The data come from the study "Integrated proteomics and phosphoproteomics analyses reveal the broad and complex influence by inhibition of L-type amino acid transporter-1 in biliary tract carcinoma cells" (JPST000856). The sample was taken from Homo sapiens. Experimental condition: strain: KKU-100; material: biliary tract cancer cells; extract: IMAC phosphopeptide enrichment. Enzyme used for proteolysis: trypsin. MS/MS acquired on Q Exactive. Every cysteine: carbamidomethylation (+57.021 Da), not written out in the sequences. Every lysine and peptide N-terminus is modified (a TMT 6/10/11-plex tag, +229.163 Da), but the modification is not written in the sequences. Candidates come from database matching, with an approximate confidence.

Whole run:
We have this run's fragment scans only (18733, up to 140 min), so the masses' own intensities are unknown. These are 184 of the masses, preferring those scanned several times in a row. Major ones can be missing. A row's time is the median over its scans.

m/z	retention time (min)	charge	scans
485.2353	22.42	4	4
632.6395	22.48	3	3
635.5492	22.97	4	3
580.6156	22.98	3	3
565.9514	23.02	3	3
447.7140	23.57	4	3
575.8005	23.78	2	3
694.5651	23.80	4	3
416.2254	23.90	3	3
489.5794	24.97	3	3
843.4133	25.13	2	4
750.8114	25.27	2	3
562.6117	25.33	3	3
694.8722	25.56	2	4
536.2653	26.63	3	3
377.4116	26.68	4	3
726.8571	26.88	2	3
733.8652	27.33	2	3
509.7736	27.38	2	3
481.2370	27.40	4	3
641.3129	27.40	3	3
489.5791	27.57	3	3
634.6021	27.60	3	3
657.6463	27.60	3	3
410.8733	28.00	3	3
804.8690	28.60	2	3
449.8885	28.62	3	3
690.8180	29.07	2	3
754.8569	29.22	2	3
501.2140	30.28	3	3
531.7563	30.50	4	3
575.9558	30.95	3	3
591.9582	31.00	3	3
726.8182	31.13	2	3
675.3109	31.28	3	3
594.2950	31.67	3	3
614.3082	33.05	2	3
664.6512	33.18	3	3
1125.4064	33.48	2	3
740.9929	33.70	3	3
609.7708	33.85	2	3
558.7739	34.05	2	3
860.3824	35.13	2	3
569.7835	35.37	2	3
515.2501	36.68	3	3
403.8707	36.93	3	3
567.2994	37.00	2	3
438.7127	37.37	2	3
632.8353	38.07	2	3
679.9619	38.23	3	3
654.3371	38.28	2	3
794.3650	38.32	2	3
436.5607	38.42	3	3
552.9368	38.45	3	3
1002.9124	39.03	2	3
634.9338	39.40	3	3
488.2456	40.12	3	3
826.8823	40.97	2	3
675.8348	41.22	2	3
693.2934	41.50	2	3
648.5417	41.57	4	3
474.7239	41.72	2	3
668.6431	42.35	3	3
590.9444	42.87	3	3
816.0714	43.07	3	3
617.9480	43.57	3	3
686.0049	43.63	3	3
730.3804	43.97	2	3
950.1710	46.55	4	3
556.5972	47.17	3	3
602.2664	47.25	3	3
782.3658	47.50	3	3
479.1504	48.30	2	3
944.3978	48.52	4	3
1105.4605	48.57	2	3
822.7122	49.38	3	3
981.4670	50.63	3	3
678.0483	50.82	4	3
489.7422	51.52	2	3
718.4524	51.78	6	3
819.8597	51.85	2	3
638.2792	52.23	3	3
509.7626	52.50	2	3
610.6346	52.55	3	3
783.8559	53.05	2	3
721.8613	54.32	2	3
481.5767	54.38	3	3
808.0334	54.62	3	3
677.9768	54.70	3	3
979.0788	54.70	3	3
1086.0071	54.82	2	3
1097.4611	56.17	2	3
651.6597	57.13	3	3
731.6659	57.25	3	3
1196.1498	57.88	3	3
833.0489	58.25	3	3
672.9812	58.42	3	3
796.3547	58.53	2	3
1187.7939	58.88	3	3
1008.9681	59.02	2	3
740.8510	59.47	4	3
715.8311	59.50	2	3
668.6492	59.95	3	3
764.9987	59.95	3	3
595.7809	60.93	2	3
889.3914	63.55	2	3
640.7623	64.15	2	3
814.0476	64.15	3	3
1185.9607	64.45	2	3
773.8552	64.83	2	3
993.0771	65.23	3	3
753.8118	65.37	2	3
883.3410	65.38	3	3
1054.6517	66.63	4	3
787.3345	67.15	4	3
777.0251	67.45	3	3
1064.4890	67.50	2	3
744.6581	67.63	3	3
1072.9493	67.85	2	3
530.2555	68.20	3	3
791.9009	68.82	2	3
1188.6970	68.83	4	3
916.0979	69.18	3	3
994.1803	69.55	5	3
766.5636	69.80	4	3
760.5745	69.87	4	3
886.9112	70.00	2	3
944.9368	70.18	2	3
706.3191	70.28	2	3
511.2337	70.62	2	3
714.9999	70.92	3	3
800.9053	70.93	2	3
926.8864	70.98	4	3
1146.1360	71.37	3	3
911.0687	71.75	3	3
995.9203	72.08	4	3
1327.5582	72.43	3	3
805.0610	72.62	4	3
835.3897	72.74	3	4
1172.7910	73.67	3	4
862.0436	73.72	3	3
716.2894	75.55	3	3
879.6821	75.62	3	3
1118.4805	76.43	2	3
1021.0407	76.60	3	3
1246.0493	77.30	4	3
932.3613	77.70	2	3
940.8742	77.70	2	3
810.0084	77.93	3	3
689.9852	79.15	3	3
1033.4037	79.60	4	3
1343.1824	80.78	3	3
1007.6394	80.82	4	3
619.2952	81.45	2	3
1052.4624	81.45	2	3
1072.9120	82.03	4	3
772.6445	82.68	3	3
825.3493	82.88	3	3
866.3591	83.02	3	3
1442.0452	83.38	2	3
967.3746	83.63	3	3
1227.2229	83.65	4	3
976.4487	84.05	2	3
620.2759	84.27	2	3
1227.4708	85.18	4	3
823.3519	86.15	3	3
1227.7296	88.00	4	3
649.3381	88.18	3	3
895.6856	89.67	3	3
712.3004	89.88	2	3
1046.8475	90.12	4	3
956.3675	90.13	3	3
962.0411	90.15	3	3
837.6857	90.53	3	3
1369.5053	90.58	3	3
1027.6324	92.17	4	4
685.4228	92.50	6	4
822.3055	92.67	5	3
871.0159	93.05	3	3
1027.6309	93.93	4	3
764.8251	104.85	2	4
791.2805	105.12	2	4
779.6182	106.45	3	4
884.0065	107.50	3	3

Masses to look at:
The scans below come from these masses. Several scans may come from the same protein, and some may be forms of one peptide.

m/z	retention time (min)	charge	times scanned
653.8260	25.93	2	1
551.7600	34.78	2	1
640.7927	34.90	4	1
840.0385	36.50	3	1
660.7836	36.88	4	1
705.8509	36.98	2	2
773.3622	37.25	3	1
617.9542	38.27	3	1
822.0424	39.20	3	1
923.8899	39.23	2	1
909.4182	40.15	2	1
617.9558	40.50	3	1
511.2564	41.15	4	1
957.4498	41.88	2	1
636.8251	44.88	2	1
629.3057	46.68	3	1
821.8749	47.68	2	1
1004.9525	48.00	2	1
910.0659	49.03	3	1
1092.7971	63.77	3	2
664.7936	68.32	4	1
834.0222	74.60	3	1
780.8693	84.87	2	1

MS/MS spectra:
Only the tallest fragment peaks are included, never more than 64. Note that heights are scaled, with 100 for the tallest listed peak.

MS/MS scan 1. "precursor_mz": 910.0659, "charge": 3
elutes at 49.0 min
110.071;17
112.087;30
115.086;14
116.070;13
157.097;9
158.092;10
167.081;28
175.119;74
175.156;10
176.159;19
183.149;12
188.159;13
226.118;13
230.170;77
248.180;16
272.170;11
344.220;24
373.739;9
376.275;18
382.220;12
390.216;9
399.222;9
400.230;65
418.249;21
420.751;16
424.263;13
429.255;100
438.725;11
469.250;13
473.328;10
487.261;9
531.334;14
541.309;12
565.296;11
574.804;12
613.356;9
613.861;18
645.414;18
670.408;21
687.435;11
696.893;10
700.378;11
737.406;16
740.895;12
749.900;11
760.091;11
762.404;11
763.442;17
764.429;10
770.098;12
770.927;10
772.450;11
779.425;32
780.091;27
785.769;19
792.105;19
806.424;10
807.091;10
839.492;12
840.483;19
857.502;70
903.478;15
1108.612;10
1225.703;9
Best match: STLRST[Phospho]PLASPS[Phospho]PS[Phospho]PGRS[Phospho]PQR
Chance of being right: 70%
Lower-ranked matches: STLRSTPLAS[Phospho]PS[Phospho]PS[Phospho]PGRS[Phospho]PQR, 10%; STLRS[Phospho]TPLASPS[Phospho]PS[Phospho]PGRS[Phospho]PQR, 5%; something else, 15%
Source protein: Protein ELYS (AHCTF1, Q8WYP5)
Assigned peaks (top candidate): {"112.087": "immonium R-NH3", "158.092": "y1-NH3", "175.119": "y1", "226.118": "internal-PQ", "230.170": "tag ion", "344.220": "b4(2+)", "382.220": "y3-H2O", "390.216": "y7-H3PO4(2+)", "400.230": "y3", "418.249": "b2", "429.255": "b6-H3PO4(2+)", "469.250": "y4-H3PO4", "531.334": "b3", "574.804": "b8-NH3(2+)", "613.356": "b10-H3PO4(2+)", "670.408": "b4-NH3", "687.435": "b4", "779.425": "y7-H3PO4", "857.502": "b6-H3PO4", "1225.703": "b10-H3PO4"}

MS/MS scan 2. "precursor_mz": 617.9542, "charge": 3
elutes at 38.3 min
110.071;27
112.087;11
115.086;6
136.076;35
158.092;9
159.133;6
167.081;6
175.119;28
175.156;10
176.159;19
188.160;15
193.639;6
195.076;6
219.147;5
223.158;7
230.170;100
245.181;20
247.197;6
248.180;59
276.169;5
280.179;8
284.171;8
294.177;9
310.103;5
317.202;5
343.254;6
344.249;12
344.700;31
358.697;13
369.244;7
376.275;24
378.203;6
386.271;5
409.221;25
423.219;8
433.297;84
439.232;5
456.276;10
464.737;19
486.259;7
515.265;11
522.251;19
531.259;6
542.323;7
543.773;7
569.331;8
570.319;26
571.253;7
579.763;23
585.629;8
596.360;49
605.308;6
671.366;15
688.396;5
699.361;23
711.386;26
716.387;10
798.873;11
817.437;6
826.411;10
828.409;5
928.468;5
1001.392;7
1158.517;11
Best match: RSNEET[Phospho]DDYGK
Chance of being right: 99%
Source protein: Cyclin-dependent kinase 12 (CDK12, Q9NYV4)
Assigned peaks: {"112.087": "immonium R-NH3", "136.076": "immonium Y", "193.639": "b1(2+)", "230.170": "tag ion", "294.177": "b3(2+)", "358.697": "b4(2+)", "376.275": "y1", "386.271": "b1", "423.219": "b5(2+)", "433.297": "y2", "456.276": "b2-NH3", "464.737": "b6-H3PO4(2+)", "522.251": "b7-H3PO4(2+)", "569.331": "b3-H2O", "570.319": "b3-NH3", "579.763": "b8-H3PO4(2+)", "596.360": "y3", "688.396": "a4", "699.361": "b4-NH3", "711.386": "y4", "716.387": "b4", "826.411": "y5", "828.409": "b5-NH3", "928.468": "b6-H3PO4", "1158.517": "b8-H3PO4"}

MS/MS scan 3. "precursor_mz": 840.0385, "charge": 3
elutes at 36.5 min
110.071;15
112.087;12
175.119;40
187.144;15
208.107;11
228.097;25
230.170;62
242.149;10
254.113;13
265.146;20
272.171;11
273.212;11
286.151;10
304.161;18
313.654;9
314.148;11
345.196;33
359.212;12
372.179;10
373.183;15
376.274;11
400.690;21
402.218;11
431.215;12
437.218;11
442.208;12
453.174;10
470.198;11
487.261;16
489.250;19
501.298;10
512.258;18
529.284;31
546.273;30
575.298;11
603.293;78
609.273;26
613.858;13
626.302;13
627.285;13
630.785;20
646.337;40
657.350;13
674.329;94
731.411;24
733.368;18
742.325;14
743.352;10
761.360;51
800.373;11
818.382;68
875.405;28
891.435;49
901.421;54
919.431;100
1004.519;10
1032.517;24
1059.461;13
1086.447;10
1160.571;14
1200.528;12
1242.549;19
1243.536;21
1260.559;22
Best match: DGSGGASGTLQPSSGGGSSNS[Phospho]RER at M+1
Chance of being right: 55%
Lower-ranked matches: DGSGGASGTLQPSSGGGS[Phospho]SN[Deamidated]SRER, 10%; DGSGGASGTLQPSS[Phospho]GGGSSNSRER at M+1, 10%; DGSGGASGTLQPS[Phospho]SGGGSSNSRER at M+1, 10%; something else, 15%
Source protein: Cyclin-dependent kinase 12 (CDK12, Q9NYV4)
Assigned peaks (top candidate): {"112.087": "immonium R-NH3", "175.119": "y1", "230.170": "tag ion", "242.149": "internal-LQ", "265.146": "y4-H3PO4(2+)", "286.151": "y2-H2O", "304.161": "y2", "345.196": "b1", "402.218": "b2", "489.250": "b3", "529.284": "y4-H3PO4", "546.273": "b4", "575.298": "a5", "603.293": "b5", "646.337": "a6", "674.329": "b6", "733.368": "a7", "743.352": "b7-H2O", "761.360": "b7", "800.373": "b8-H2O", "818.382": "b8", "891.435": "a9", "901.421": "b9-H2O", "919.431": "b9", "1004.519": "a10", "1032.517": "b10", "1160.571": "b11"}

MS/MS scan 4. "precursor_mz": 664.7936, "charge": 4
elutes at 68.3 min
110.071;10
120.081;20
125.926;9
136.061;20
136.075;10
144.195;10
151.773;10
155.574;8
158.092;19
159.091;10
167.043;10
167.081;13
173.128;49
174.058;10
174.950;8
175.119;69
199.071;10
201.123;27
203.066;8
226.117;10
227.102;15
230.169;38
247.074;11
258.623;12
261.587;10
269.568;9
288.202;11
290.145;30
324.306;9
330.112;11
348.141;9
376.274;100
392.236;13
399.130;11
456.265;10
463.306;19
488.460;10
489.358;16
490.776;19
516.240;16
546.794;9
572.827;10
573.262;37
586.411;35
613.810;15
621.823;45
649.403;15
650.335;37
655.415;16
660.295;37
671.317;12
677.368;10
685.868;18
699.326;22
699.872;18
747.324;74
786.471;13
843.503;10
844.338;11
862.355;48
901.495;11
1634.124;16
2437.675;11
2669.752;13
Best match: RTVS[Phospho]QQS[Phospho]FDGVSLDSSGPEDR
Chance of being right: 65%
Lower-ranked matches: RT[Phospho]VSQQS[Phospho]FDGVSLDSSGPEDR, 20%; RTVS[Phospho]QQSFDGVS[Phospho]LDSSGPEDR, 10%
Source protein: Bridge-like lipid transfer protein family member 3A (BLTP3A, Q6BDS2)
Assigned peaks (top candidate): {"120.081": "immonium F", "158.092": "y1-NH3", "175.119": "y1", "230.169": "tag ion", "258.623": "y4(2+)", "290.145": "y2", "392.236": "b5-H3PO4(2+)", "456.265": "b6-H3PO4(2+)", "516.240": "y4", "573.262": "y5", "660.295": "y6", "699.326": "b10-H3PO4(2+)", "747.324": "y7", "844.338": "y8-H2O", "862.355": "y8"}

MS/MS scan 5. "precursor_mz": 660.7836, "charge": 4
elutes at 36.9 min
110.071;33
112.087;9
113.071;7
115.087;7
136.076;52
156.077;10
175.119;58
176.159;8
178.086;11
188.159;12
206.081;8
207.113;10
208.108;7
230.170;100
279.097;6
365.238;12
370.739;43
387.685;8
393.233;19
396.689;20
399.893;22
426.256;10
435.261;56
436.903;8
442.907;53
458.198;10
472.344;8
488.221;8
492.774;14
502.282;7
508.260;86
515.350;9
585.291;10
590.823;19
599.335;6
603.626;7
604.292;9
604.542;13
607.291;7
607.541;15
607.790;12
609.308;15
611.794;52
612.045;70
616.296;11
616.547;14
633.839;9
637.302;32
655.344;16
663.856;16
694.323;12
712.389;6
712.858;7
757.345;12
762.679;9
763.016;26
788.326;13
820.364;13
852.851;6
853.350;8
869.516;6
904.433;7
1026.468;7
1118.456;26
Best match: YDEGS[Phospho]GGS[Phospho]GDEGRDEAHKR
Chance of being right: 99%
Source protein: ATP-dependent DNA helicase Q5 (RECQL5, O94762)
Assigned peaks: {"110.071": "immonium H", "112.087": "immonium R-NH3", "136.076": "immonium Y", "175.119": "y1", "230.170": "tag ion", "365.238": "a1", "370.739": "y4(2+)", "393.233": "b1", "399.893": "y8(3+)", "426.256": "y5-H2O(2+)", "435.261": "y5(2+)", "442.907": "y9(3+)", "458.198": "internal-DEGR", "492.774": "y6(2+)", "508.260": "b2", "515.350": "y2-NH3", "590.823": "y8-NH3(2+)", "599.335": "y8(2+)", "609.308": "a3", "637.302": "b3", "655.344": "y9-NH3(2+)", "663.856": "y9(2+)", "694.323": "b4", "712.858": "y10-NH3(2+)", "820.364": "b6-H3PO4", "869.516": "y5"}

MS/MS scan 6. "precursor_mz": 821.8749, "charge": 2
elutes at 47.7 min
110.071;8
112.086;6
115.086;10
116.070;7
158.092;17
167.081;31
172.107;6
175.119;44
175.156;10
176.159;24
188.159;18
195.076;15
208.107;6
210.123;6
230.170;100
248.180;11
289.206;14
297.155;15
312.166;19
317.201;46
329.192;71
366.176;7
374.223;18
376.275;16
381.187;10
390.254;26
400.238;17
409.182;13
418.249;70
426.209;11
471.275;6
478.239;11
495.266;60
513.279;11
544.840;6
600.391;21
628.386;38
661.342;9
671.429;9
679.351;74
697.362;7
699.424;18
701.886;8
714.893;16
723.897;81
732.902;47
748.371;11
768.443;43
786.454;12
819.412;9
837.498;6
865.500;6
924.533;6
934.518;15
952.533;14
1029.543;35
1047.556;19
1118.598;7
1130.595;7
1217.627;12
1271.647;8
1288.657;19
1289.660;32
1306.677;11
Best match: STPLAS[Phospho]PSPS[Phospho]PGR
Chance of being right: 75%
Lower-ranked matches: STPLASPS[Phospho]PS[Phospho]PGR, 10%; STPLAS[Phospho]PS[Phospho]PSPGR, 10%
Source protein: Protein ELYS (AHCTF1, Q8WYP5)
Assigned peaks (top candidate): {"112.086": "immonium R-NH3", "158.092": "y1-NH3", "175.119": "y1", "230.170": "tag ion", "289.206": "a1", "312.166": "y3-NH3", "317.201": "b1", "329.192": "y3", "390.254": "a2", "400.238": "b2-H2O", "418.249": "b2", "495.266": "y5-H3PO4", "600.391": "a4", "628.386": "b4", "671.429": "a5", "679.351": "y7-H3PO4", "699.424": "b5", "768.443": "b6-H3PO4", "865.500": "b7-H3PO4", "952.533": "b8-H3PO4"}

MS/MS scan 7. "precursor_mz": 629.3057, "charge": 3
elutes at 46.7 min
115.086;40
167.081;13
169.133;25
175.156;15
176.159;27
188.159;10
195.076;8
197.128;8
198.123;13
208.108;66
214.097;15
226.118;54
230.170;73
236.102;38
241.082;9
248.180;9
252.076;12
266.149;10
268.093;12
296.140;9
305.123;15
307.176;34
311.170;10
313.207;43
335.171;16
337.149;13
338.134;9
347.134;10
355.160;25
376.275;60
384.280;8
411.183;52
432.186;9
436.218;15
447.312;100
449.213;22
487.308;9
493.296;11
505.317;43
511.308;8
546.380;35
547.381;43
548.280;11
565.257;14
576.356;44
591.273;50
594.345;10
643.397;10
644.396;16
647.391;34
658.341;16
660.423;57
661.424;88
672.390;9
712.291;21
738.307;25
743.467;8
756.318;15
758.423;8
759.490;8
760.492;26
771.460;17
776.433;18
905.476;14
Best match: T[Phospho]PTM[Oxidation]PQEEAAEK
Chance of being right: 99%
Source protein: a variant or close relative of Cyclin-dependent kinase 12 (CDK12, Q9NYV4)
Assigned peaks: {"230.170": "tag ion", "337.149": "internal-PQE-H2O", "355.160": "internal-PQE", "376.275": "y1", "411.183": "b1", "487.308": "y2-H2O", "505.317": "y2", "511.308": "b3-H3PO4", "576.356": "y3", "591.273": "b3-H2O", "647.391": "y4", "658.341": "b4-H3PO4", "738.307": "b4-H2O", "756.318": "b4", "758.423": "y5-H2O", "776.433": "y5", "905.476": "y6"}

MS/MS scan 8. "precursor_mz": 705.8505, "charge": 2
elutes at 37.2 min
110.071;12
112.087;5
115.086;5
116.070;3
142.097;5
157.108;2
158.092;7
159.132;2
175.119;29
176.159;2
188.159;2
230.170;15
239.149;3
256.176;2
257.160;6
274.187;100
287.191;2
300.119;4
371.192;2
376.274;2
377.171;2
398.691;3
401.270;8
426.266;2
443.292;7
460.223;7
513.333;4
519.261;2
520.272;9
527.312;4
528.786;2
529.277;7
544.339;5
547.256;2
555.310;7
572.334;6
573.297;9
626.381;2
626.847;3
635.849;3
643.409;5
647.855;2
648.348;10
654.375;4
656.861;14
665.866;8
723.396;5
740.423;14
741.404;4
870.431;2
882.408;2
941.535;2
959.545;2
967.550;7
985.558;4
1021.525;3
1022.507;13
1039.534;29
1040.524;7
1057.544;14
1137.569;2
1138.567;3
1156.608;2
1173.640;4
Best match: GREVS[Phospho]PSDVR
Chance of being right: 98%
Source protein: Protein ELYS (AHCTF1, Q8WYP5)
Assigned peaks: {"112.087": "immonium R-NH3", "157.108": "y1-H2O", "158.092": "y1-NH3", "175.119": "y1", "230.170": "tag ion", "256.176": "y2-H2O", "257.160": "y2-NH3", "274.187": "y2", "287.191": "b1", "300.119": "internal-PSD", "426.266": "b2-NH3", "443.292": "b2", "520.272": "b8-H3PO4(2+)", "544.339": "a3", "555.310": "b3-NH3", "572.334": "b3", "573.297": "y5", "654.375": "b4-NH3", "656.861": "p-H3PO4(2+)", "740.423": "b5-H3PO4", "870.431": "y8-H3PO4", "1039.534": "b8-H3PO4"}

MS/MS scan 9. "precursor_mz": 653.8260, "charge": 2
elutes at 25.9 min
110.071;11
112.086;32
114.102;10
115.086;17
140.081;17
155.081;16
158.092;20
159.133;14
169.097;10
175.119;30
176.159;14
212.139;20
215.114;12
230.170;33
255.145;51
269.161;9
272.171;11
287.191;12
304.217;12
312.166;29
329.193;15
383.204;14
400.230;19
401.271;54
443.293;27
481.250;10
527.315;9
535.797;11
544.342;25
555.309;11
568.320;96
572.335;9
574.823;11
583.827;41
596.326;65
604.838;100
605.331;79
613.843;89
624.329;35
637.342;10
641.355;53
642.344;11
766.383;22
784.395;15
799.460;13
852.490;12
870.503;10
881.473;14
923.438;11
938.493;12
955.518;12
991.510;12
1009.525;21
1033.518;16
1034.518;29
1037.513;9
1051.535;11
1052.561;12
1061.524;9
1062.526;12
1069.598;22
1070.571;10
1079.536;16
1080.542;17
Best match: GRES[Phospho]PAAGPR
Chance of being right: 99%
Source protein: Bromodomain adjacent to zinc finger domain protein 2A (BAZ2A, Q9UIF9)
Assigned peaks: {"112.086": "immonium R-NH3", "158.092": "y1-NH3", "175.119": "y1", "230.170": "tag ion", "255.145": "y2-NH3", "272.171": "y2", "287.191": "b1", "312.166": "y3-NH3", "329.193": "y3", "383.204": "y4-NH3", "400.230": "y4", "443.293": "b2", "544.342": "a3", "555.309": "b3-NH3", "568.320": "y6", "572.335": "b3", "604.838": "p-H3PO4(2+)", "637.342": "y7-H3PO4", "641.355": "b4-H3PO4", "766.383": "y8-H3PO4"}

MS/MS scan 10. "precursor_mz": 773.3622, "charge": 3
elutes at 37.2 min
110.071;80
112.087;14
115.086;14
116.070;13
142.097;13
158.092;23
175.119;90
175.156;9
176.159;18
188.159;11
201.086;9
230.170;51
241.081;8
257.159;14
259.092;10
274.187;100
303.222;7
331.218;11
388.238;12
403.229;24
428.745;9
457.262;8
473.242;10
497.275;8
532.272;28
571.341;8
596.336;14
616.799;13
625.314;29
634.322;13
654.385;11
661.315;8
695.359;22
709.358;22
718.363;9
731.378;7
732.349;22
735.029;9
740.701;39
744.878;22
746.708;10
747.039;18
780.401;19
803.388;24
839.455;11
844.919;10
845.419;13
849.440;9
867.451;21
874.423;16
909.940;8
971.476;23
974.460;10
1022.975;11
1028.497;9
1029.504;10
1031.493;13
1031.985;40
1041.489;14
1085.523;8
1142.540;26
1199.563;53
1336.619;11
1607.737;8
Best match: TGS[Phospho]RPSSHGGGGPAAAEEEVR
Chance of being right: 90%
Source protein: Diacylglycerol O-acyltransferase 1 (DGAT1, O75907)
Assigned peaks: {"110.071": "immonium H", "112.087": "immonium R-NH3", "158.092": "y1-NH3", "175.119": "y1", "201.086": "internal-AE", "230.170": "tag ion", "241.081": "internal-EE-H2O", "257.159": "y2-NH3", "259.092": "internal-EE", "274.187": "y2", "303.222": "a1", "331.218": "b1", "388.238": "b2", "403.229": "y3", "457.262": "b3-H3PO4", "532.272": "y4", "625.314": "b12-H3PO4(2+)", "661.315": "y5", "709.358": "b14-H3PO4(2+)", "732.349": "y6", "740.701": "p-H3PO4(3+)", "744.878": "b15-H3PO4(2+)", "780.401": "b16-H3PO4(2+)", "803.388": "y7", "844.919": "b17-H3PO4(2+)", "845.419": "b17-H3PO4(2+) M+1", "874.423": "y8", "971.476": "y9", "1028.497": "y10", "1029.504": "y10 M+1", "1085.523": "y11", "1142.540": "y12", "1199.563": "y13", "1336.619": "y14", "1607.737": "y17"}

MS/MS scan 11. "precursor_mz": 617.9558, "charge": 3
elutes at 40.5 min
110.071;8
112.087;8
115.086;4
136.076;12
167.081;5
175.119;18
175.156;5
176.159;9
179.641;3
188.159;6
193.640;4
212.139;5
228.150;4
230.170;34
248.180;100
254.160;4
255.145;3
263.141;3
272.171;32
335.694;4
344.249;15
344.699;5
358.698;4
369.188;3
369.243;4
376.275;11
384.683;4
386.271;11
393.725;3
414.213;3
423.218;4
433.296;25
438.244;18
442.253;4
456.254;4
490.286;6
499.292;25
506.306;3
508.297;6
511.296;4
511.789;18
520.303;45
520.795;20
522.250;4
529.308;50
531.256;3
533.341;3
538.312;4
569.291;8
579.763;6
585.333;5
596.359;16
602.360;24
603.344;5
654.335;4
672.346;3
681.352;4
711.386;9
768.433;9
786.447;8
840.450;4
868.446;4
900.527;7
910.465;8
Same precursor as scan 2, but 2 min later. Shared peaks include that scan's b1, b1(2+), b4(2+), b5(2+), y1, y2, y3 and y4.
Best match: RSNEET[Phospho]DDYGK
Chance of being right: 95%
Lower-ranked matches: RS[Phospho]NEETDDYGK, 5%
Source protein: Cyclin-dependent kinase 12 (CDK12, Q9NYV4)
Assigned peaks (top candidate): {"112.087": "immonium R-NH3", "136.076": "immonium Y", "193.640": "b1(2+)", "228.150": "b2-H2O(2+)", "230.170": "tag ion", "358.698": "b4(2+)", "376.275": "y1", "386.271": "b1", "414.213": "b5-H2O(2+)", "423.218": "b5(2+)", "433.296": "y2", "522.250": "b7-H3PO4(2+)", "579.763": "b8-H3PO4(2+)", "596.359": "y3", "711.386": "y4"}

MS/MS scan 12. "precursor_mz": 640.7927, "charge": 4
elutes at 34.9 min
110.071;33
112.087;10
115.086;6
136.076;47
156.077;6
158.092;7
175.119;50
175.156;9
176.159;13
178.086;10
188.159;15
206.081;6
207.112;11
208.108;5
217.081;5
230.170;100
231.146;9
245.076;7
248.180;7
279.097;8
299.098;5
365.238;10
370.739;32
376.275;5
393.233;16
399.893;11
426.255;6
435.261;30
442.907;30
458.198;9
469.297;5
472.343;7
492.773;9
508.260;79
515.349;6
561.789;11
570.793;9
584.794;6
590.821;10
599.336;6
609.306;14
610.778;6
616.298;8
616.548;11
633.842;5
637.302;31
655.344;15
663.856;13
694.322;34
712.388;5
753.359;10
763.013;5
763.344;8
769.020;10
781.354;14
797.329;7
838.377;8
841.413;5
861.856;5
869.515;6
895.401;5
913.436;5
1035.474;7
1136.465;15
Relative to scan 5, the neutral mass is about 79.96 Da lighter. Recurring here: scan 5's y4(2+), y5, y5(2+), y6(2+), y8(2+), y8(3+), y9(2+) and y9(3+).
Best match: YDEGSGGS[Phospho]GDEGRDEAHKR
Chance of being right: 99%
Source protein: ATP-dependent DNA helicase Q5 (RECQL5, O94762)
Assigned peaks: {"110.071": "immonium H", "112.087": "immonium R-NH3", "136.076": "immonium Y", "158.092": "y1-NH3", "175.119": "y1", "217.081": "internal-DE-CO", "230.170": "tag ion", "245.076": "internal-DE", "365.238": "a1", "370.739": "y4(2+)", "393.233": "b1", "399.893": "y8(3+)", "426.255": "y5-H2O(2+)", "435.261": "y5(2+)", "442.907": "y9(3+)", "458.198": "internal-DEGR", "492.773": "y6(2+)", "508.260": "b2", "515.349": "y2-NH3", "590.821": "y8-NH3(2+)", "599.336": "y8(2+)", "609.306": "a3", "616.298": "p-H3PO4(4+)", "616.548": "p-H3PO4(4+) M+1", "637.302": "b3", "655.344": "y9-NH3(2+)", "663.856": "y9(2+)", "694.322": "b4", "753.359": "a5", "763.344": "b5-H2O", "781.354": "b5", "797.329": "b14-H3PO4(2+)", "838.377": "b6", "841.413": "y14-H3PO4(2+)", "861.856": "b15-H3PO4(2+)", "869.515": "y5", "895.401": "b7", "913.436": "y16-H3PO4(2+)", "1035.474": "y18-H3PO4(2+)", "1136.465": "b10-H3PO4"}

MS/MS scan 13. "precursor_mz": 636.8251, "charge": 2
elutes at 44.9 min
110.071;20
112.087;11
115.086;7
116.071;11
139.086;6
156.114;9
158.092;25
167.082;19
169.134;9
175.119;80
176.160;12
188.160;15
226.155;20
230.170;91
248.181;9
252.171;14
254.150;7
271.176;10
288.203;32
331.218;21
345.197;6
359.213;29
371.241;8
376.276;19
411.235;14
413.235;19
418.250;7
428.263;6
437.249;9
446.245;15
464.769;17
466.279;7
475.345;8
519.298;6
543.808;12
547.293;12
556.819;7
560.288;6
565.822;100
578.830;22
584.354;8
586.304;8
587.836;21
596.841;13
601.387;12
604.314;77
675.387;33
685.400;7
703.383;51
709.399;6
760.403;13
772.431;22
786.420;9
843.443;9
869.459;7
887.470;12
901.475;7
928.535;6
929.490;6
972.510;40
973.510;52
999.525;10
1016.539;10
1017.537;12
Best match: ESTGVTT[Phospho]LR
Chance of being right: 95%
Lower-ranked matches: ESTGVT[Phospho]TLR, 5%
Source protein: Solute carrier family 53 member 1 (XPR1, Q9UBH6)
Assigned peaks (top candidate): {"112.087": "immonium R-NH3", "158.092": "y1-NH3", "175.119": "y1", "230.170": "tag ion", "271.176": "y2-NH3", "288.203": "y2", "331.218": "a1", "359.213": "b1", "371.241": "y3-H3PO4", "418.250": "a2", "446.245": "b2", "519.298": "a3", "547.293": "b3", "586.304": "b4-H2O", "587.836": "p-H3PO4(2+)", "604.314": "b4", "675.387": "a5", "703.383": "b5", "786.420": "b6-H2O", "887.470": "b7-H3PO4"}

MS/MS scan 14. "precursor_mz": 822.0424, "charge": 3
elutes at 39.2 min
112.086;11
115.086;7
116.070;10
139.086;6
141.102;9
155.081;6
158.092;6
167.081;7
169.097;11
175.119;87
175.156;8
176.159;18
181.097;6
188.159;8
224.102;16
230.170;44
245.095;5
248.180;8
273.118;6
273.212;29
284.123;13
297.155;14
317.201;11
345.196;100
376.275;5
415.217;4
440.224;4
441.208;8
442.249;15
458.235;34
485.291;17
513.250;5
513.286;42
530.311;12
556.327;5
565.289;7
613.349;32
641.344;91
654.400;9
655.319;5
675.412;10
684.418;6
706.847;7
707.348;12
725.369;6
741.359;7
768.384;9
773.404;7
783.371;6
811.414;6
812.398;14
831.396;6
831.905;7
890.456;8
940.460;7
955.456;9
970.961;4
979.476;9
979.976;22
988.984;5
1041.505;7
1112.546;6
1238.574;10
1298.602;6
Best match: DPAQPM[Oxidation]S[Phospho]PGEATQSGARPADR
Chance of being right: 99%
Source protein: Myb-binding protein 1A (MYBBP1A, Q9BQG0)
Assigned peaks: {"112.086": "immonium R-NH3", "141.102": "internal-PA-CO", "155.081": "internal-PG", "158.092": "y1-NH3", "169.097": "internal-PA", "175.119": "y1", "181.097": "y3(2+)", "230.170": "tag ion", "245.095": "internal-PM[Oxidation]", "273.118": "y2-NH3", "284.123": "internal-PGE", "297.155": "internal-PAQ", "317.201": "a1", "345.196": "b1", "415.217": "y8(2+)", "440.224": "y4-H2O", "441.208": "y4-NH3", "442.249": "b2", "458.235": "y4", "485.291": "a3", "513.286": "b3", "565.289": "y11(2+)", "613.349": "a4", "641.344": "b4", "706.847": "y14(2+)", "707.348": "y14(2+) M+1", "725.369": "y7-NH3", "741.359": "y15-H3PO4(2+)", "811.414": "y8-H2O", "812.398": "y8-NH3", "940.460": "y9-NH3", "1041.505": "y10-NH3", "1112.546": "y11-NH3", "1298.602": "y13-NH3"}

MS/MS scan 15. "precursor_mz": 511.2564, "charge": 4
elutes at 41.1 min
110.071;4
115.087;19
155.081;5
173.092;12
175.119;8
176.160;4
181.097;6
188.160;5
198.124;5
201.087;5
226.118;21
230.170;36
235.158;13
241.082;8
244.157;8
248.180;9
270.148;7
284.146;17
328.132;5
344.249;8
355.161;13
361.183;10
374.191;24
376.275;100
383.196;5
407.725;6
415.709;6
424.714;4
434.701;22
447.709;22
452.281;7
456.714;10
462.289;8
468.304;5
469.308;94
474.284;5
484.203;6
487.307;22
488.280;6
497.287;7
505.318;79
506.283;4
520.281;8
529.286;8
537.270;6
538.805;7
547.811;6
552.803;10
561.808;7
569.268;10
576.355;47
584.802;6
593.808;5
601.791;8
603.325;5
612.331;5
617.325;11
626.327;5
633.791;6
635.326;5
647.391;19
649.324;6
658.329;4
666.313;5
Against scan 7, the neutral mass is about 156.10 Da heavier. Recurring here: scan 7's y1, y2, y3 and y4.
Best match: RT[Phospho]PTM[Oxidation]PQEEAAEK
Chance of being right: 99%
Source protein: a variant or close relative of Cyclin-dependent kinase 12 (CDK12, Q9NYV4)
Assigned peaks: {"173.092": "internal-EA-CO", "198.124": "internal-PQ-CO", "201.087": "internal-EA", "226.118": "internal-PQ", "230.170": "tag ion", "235.158": "b2-H3PO4(2+)", "244.157": "y2-H2O(2+)", "284.146": "b2(2+)", "355.161": "internal-PQE", "374.191": "b4-H2O(2+)", "376.275": "y1", "383.196": "b4(2+)", "407.725": "b5-H3PO4(2+)", "447.709": "b5-H2O(2+)", "456.714": "b5(2+)", "469.308": "b2-H3PO4", "484.203": "internal-PQEE", "487.307": "y2-H2O", "505.318": "y2", "520.281": "b7-H3PO4(2+)", "569.268": "b7(2+)", "576.355": "y3", "584.802": "b8-H3PO4(2+)", "633.791": "b8(2+)", "647.391": "y4", "649.324": "b9-H3PO4(2+)"}

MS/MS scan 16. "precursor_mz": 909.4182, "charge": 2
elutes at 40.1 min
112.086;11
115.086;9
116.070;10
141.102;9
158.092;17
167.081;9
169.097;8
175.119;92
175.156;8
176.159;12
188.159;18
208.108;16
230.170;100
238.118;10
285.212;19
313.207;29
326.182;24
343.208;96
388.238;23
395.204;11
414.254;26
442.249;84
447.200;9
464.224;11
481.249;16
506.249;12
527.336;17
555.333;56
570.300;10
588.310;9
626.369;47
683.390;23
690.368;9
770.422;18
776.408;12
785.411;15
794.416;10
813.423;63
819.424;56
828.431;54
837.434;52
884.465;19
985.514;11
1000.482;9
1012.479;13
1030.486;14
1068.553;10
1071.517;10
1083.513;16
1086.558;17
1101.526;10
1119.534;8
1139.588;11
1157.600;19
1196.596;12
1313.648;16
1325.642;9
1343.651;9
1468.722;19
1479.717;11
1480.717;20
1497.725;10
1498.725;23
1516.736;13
Best match: M[Oxidation]ELAGSNTTASS[Phospho]PAR
Chance of being right: 35%
Lower-ranked matches: M[Oxidation]ELAGS[Phospho]NTTASSPAR, 30%; M[Oxidation]ELAGSNTT[Phospho]ASSPAR, 15%; M[Oxidation]ELAGSNT[Phospho]TASSPAR, 15%
Source protein: Bromodomain adjacent to zinc finger domain protein 2A (BAZ2A, Q9UIF9)
Assigned peaks (top candidate): {"112.086": "immonium R-NH3", "158.092": "y1-NH3", "175.119": "y1", "230.170": "tag ion", "326.182": "y3-NH3", "343.208": "y3", "442.249": "b2-CH4SO", "506.249": "b2", "555.333": "b3-CH4SO", "570.300": "y6-H3PO4", "626.369": "b4-CH4SO", "683.390": "b5-CH4SO", "690.368": "b4", "770.422": "b6-CH4SO", "884.465": "b7-CH4SO", "985.514": "b8-CH4SO", "1030.486": "y11-H3PO4", "1086.558": "b9-CH4SO", "1101.526": "y12-H3PO4", "1157.600": "b10-CH4SO", "1343.651": "y14-H3PO4"}

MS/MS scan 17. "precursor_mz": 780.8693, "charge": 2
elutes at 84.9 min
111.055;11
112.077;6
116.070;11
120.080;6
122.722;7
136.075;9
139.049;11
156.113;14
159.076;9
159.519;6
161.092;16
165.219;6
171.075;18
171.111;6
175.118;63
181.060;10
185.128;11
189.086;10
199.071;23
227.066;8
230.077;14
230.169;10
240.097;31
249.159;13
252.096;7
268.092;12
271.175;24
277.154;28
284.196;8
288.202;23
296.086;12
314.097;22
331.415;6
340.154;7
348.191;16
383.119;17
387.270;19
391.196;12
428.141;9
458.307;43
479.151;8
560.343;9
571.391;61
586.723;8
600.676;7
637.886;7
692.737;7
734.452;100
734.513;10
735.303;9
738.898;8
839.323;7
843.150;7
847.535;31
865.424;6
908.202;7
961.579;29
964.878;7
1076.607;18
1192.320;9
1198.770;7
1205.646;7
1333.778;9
Best match: unknown

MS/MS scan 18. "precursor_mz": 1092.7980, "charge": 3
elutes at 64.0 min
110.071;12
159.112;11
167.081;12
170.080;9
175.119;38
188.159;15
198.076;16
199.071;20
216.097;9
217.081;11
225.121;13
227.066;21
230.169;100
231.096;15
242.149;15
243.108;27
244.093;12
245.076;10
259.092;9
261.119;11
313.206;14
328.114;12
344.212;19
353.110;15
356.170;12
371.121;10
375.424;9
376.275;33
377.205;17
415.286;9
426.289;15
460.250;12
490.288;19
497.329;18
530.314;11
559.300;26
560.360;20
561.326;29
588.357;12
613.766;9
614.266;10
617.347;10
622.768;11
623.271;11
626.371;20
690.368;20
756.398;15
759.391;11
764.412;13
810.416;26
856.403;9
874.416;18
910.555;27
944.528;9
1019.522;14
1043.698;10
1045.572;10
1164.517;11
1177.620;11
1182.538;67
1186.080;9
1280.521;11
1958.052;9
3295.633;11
Best match: no peptide assigned

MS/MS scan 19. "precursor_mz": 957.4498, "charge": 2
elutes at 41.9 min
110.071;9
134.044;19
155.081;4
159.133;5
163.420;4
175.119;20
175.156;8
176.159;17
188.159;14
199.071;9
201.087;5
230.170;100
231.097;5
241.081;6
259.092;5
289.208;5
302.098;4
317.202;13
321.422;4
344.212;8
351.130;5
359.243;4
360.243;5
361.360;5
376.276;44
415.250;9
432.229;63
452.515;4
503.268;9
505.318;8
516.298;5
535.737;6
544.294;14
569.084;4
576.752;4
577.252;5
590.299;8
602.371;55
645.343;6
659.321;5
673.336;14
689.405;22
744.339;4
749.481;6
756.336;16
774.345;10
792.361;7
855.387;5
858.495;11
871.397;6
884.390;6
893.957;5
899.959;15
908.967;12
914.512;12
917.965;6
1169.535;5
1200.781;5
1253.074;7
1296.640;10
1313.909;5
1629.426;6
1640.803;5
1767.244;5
Best match: SDASS[Phospho]DQGPASPEK
Chance of being right: 95%
Source protein: Bridge-like lipid transfer protein family member 3A (BLTP3A, Q6BDS2)
Assigned peaks: {"230.170": "tag ion", "289.208": "a1", "317.202": "b1", "376.276": "y1", "432.229": "b2", "503.268": "b3", "505.318": "y2", "590.299": "b4", "602.371": "y3", "659.321": "b5-H3PO4", "689.405": "y4", "774.345": "b6-H3PO4", "914.512": "y7"}

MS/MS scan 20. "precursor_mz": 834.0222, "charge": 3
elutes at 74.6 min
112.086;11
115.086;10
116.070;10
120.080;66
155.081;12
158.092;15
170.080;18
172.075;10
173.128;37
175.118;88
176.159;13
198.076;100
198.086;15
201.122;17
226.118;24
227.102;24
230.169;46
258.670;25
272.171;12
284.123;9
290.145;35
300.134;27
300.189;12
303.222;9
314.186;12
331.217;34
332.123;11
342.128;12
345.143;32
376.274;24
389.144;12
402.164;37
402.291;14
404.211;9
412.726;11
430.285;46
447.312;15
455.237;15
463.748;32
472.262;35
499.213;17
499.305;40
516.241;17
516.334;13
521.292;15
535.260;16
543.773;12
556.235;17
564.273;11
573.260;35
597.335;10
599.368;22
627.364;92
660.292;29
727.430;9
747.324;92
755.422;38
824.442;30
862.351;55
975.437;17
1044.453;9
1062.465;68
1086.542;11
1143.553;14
Best match: TVS[Phospho]QQS[Phospho]FDGVSLDSSGPEDR
Chance of being right: 95%
Source protein: Bridge-like lipid transfer protein family member 3A (BLTP3A, Q6BDS2)
Assigned peaks: {"112.086": "immonium R-NH3", "120.080": "immonium F", "155.081": "internal-GP", "158.092": "y1-NH3", "173.128": "internal-SL-CO", "175.118": "y1", "201.122": "internal-SL", "227.102": "internal-PE", "230.169": "tag ion", "284.123": "internal-GPE", "290.145": "y2", "300.189": "internal-VSL", "303.222": "a1", "331.217": "b1", "342.128": "internal-PED", "402.164": "y3-NH3", "402.291": "a2", "430.285": "b2", "499.213": "y4-NH3", "499.305": "b3-H3PO4", "516.241": "y4", "556.235": "y5-NH3", "573.260": "y5", "627.364": "b4-H3PO4", "660.292": "y6", "747.324": "y7", "755.422": "b5-H3PO4", "862.351": "y8", "975.437": "y9", "1044.453": "y10-H2O", "1062.465": "y10"}

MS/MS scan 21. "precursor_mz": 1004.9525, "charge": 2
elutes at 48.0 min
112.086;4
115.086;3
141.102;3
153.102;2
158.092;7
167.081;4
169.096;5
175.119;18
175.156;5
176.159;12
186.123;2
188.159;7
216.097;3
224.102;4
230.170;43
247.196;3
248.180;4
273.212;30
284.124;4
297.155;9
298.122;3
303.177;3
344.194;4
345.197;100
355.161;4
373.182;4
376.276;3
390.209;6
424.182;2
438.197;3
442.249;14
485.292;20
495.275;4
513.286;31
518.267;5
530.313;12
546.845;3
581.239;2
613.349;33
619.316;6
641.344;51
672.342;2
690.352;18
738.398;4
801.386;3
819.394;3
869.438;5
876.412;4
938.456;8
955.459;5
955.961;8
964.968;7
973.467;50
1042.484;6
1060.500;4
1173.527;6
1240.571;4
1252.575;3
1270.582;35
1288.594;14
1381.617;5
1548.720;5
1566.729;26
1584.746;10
Against scan 14, the neutral mass is about 455.21 Da lighter. Shared peaks include that scan's b1, b2, b3, b4 and y1.
Best match: DPAQPMS[Phospho]PGEATQSGAR
Chance of being right: 99%
Source protein: Myb-binding protein 1A (MYBBP1A, Q9BQG0)
Assigned peaks: {"112.086": "immonium R-NH3", "141.102": "internal-PA-CO", "158.092": "y1-NH3", "169.096": "internal-PA", "175.119": "y1", "216.097": "internal-QS", "230.170": "tag ion", "284.124": "internal-PGE", "297.155": "internal-PAQ", "303.177": "y3", "345.197": "b1", "355.161": "internal-PGEA", "373.182": "y4-NH3", "390.209": "y4", "442.249": "b2", "485.292": "a3", "495.275": "b3-H2O", "513.286": "b3", "518.267": "y5", "613.349": "a4", "619.316": "y6", "641.344": "b4", "672.342": "y7-H2O", "690.352": "y7", "738.398": "b5", "801.386": "y8-H2O", "819.394": "y8", "869.438": "b6", "876.412": "y9", "938.456": "b7-H3PO4", "955.459": "y10-H2O", "955.961": "p-H3PO4(2+)", "973.467": "y10", "1042.484": "y11-H3PO4", "1173.527": "y12-H3PO4", "1270.582": "y13-H3PO4", "1566.729": "y16-H3PO4"}

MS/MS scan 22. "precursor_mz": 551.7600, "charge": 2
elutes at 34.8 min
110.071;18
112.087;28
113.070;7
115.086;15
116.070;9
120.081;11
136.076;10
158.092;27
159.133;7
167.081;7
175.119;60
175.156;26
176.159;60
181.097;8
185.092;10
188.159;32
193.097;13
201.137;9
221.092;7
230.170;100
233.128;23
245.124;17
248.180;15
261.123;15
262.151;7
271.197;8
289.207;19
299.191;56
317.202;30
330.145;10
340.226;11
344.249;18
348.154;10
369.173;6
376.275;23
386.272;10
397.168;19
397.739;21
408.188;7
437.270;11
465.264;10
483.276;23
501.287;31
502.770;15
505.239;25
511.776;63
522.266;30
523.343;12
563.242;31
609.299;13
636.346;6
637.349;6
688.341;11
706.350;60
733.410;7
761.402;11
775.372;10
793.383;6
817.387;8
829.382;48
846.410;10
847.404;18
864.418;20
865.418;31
Best match: S[Phospho]PSPYSR
Chance of being right: 99%
Source protein: Cyclin-dependent kinase 12 (CDK12, Q9NYV4) (or a close relative)
Assigned peaks: {"112.087": "immonium R-NH3", "136.076": "immonium Y", "158.092": "y1-NH3", "175.119": "y1", "230.170": "tag ion", "245.124": "y2-NH3", "262.151": "y2", "330.145": "internal-SPY-H2O", "348.154": "internal-SPY", "369.173": "a1", "397.168": "b1", "408.188": "y3-NH3", "483.276": "b3-H3PO4", "502.770": "p-H3PO4(2+)", "505.239": "y4-NH3", "522.266": "y4", "563.242": "b3-H2O", "609.299": "y5", "688.341": "y6-H2O", "706.350": "y6"}

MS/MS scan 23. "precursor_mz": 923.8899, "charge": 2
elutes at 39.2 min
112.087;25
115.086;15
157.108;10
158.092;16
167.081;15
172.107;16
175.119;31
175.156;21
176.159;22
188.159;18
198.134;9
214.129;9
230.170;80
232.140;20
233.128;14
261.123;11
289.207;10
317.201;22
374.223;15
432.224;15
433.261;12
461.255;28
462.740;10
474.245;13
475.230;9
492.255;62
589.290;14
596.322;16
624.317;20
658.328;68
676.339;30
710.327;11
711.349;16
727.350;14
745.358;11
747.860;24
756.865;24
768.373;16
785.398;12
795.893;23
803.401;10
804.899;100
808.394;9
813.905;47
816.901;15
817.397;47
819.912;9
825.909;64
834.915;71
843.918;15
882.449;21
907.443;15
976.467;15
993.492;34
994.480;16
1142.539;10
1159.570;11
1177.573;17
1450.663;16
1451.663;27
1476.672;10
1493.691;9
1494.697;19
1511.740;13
Best match: SGSYSGRS[Phospho]PS[Phospho]PYGR
Chance of being right: 99%
Source protein: Cyclin-dependent kinase 12 (CDK12, Q9NYV4)
Assigned peaks: {"112.087": "immonium R-NH3", "157.108": "y1-H2O", "158.092": "y1-NH3", "175.119": "y1", "214.129": "y2-H2O", "230.170": "tag ion", "232.140": "y2", "289.207": "a1", "317.201": "b1", "374.223": "b2", "433.261": "a3", "461.255": "b3", "462.740": "b7(2+)", "474.245": "y4-H2O", "475.230": "y4-NH3", "492.255": "y4", "596.322": "a4", "624.317": "b4", "658.328": "y6-H3PO4", "711.349": "b5", "768.373": "b6", "907.443": "b7-NH3", "993.492": "b8-H3PO4"}

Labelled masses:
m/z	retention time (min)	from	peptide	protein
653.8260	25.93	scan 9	GRES[Phospho]PAAGPR	BAZ2A
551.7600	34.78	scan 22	S[Phospho]PSPYSR	CDK12 (or a close relative)
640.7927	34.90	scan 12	YDEGSGGS[Phospho]GDEGRDEAHKR	RECQL5
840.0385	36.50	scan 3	DGSGGASGTLQPSSGGGSSNS[Phospho]RER at M+1 (modification uncertain)	CDK12
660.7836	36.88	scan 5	YDEGS[Phospho]GGS[Phospho]GDEGRDEAHKR	RECQL5
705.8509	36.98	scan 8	GREVS[Phospho]PSDVR	AHCTF1
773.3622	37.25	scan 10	TGS[Phospho]RPSSHGGGGPAAAEEEVR	DGAT1
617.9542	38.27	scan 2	RSNEET[Phospho]DDYGK	CDK12
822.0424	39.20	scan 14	DPAQPM[Oxidation]S[Phospho]PGEATQSGARPADR	MYBBP1A
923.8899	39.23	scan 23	SGSYSGRS[Phospho]PS[Phospho]PYGR	CDK12
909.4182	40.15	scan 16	M[Oxidation]ELAGSNTTASS[Phospho]PAR (site uncertain)	BAZ2A
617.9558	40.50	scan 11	RSNEET[Phospho]DDYGK (site uncertain)	CDK12
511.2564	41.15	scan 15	RT[Phospho]PTM[Oxidation]PQEEAAEK	a variant or close relative of CDK12
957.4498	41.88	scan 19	SDASS[Phospho]DQGPASPEK	BLTP3A
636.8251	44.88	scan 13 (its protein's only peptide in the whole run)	ESTGVTT[Phospho]LR (site uncertain)	XPR1 (rests on one peptide)
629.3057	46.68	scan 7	T[Phospho]PTM[Oxidation]PQEEAAEK	a variant or close relative of CDK12
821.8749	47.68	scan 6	STPLAS[Phospho]PSPS[Phospho]PGR (site uncertain)	AHCTF1
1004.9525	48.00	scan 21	DPAQPMS[Phospho]PGEATQSGAR	MYBBP1A
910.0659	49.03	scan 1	STLRST[Phospho]PLASPS[Phospho]PS[Phospho]PGRS[Phospho]PQR (site uncertain)	AHCTF1
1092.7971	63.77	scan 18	unlabelled	-
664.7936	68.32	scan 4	RTVS[Phospho]QQS[Phospho]FDGVSLDSSGPEDR (site uncertain)	BLTP3A
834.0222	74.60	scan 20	TVS[Phospho]QQS[Phospho]FDGVSLDSSGPEDR	BLTP3A
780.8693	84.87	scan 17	unlabelled	-

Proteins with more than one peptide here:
- Scans 1, 6 and 8: 3 peptides of Protein ELYS (AHCTF1, Q8WYP5). These scans cover residues 1205-1225 and 1940-1949 of its 2266 residues.
- Scans 2, 3, 7, 11, 15, 22 and 23: 6 peptides of Cyclin-dependent kinase 12 (CDK12, Q9NYV4) or of its close relatives.
- Scans 4, 19 and 20: 3 peptides of Bridge-like lipid transfer protein family member 3A (BLTP3A, Q6BDS2). These scans cover residues 918-931 and 1100-1120 of its 1440 residues.
- Scans 9 and 16: 2 peptides of Bromodomain adjacent to zinc finger domain protein 2A (BAZ2A, Q9UIF9). These scans cover residues 1173-1187 and 1767-1776 of its 1905 residues.
- Scans 14 and 21: 2 peptides of Myb-binding protein 1A (MYBBP1A, Q9BQG0). These scans cover residues 5-25 of its 1328 residues.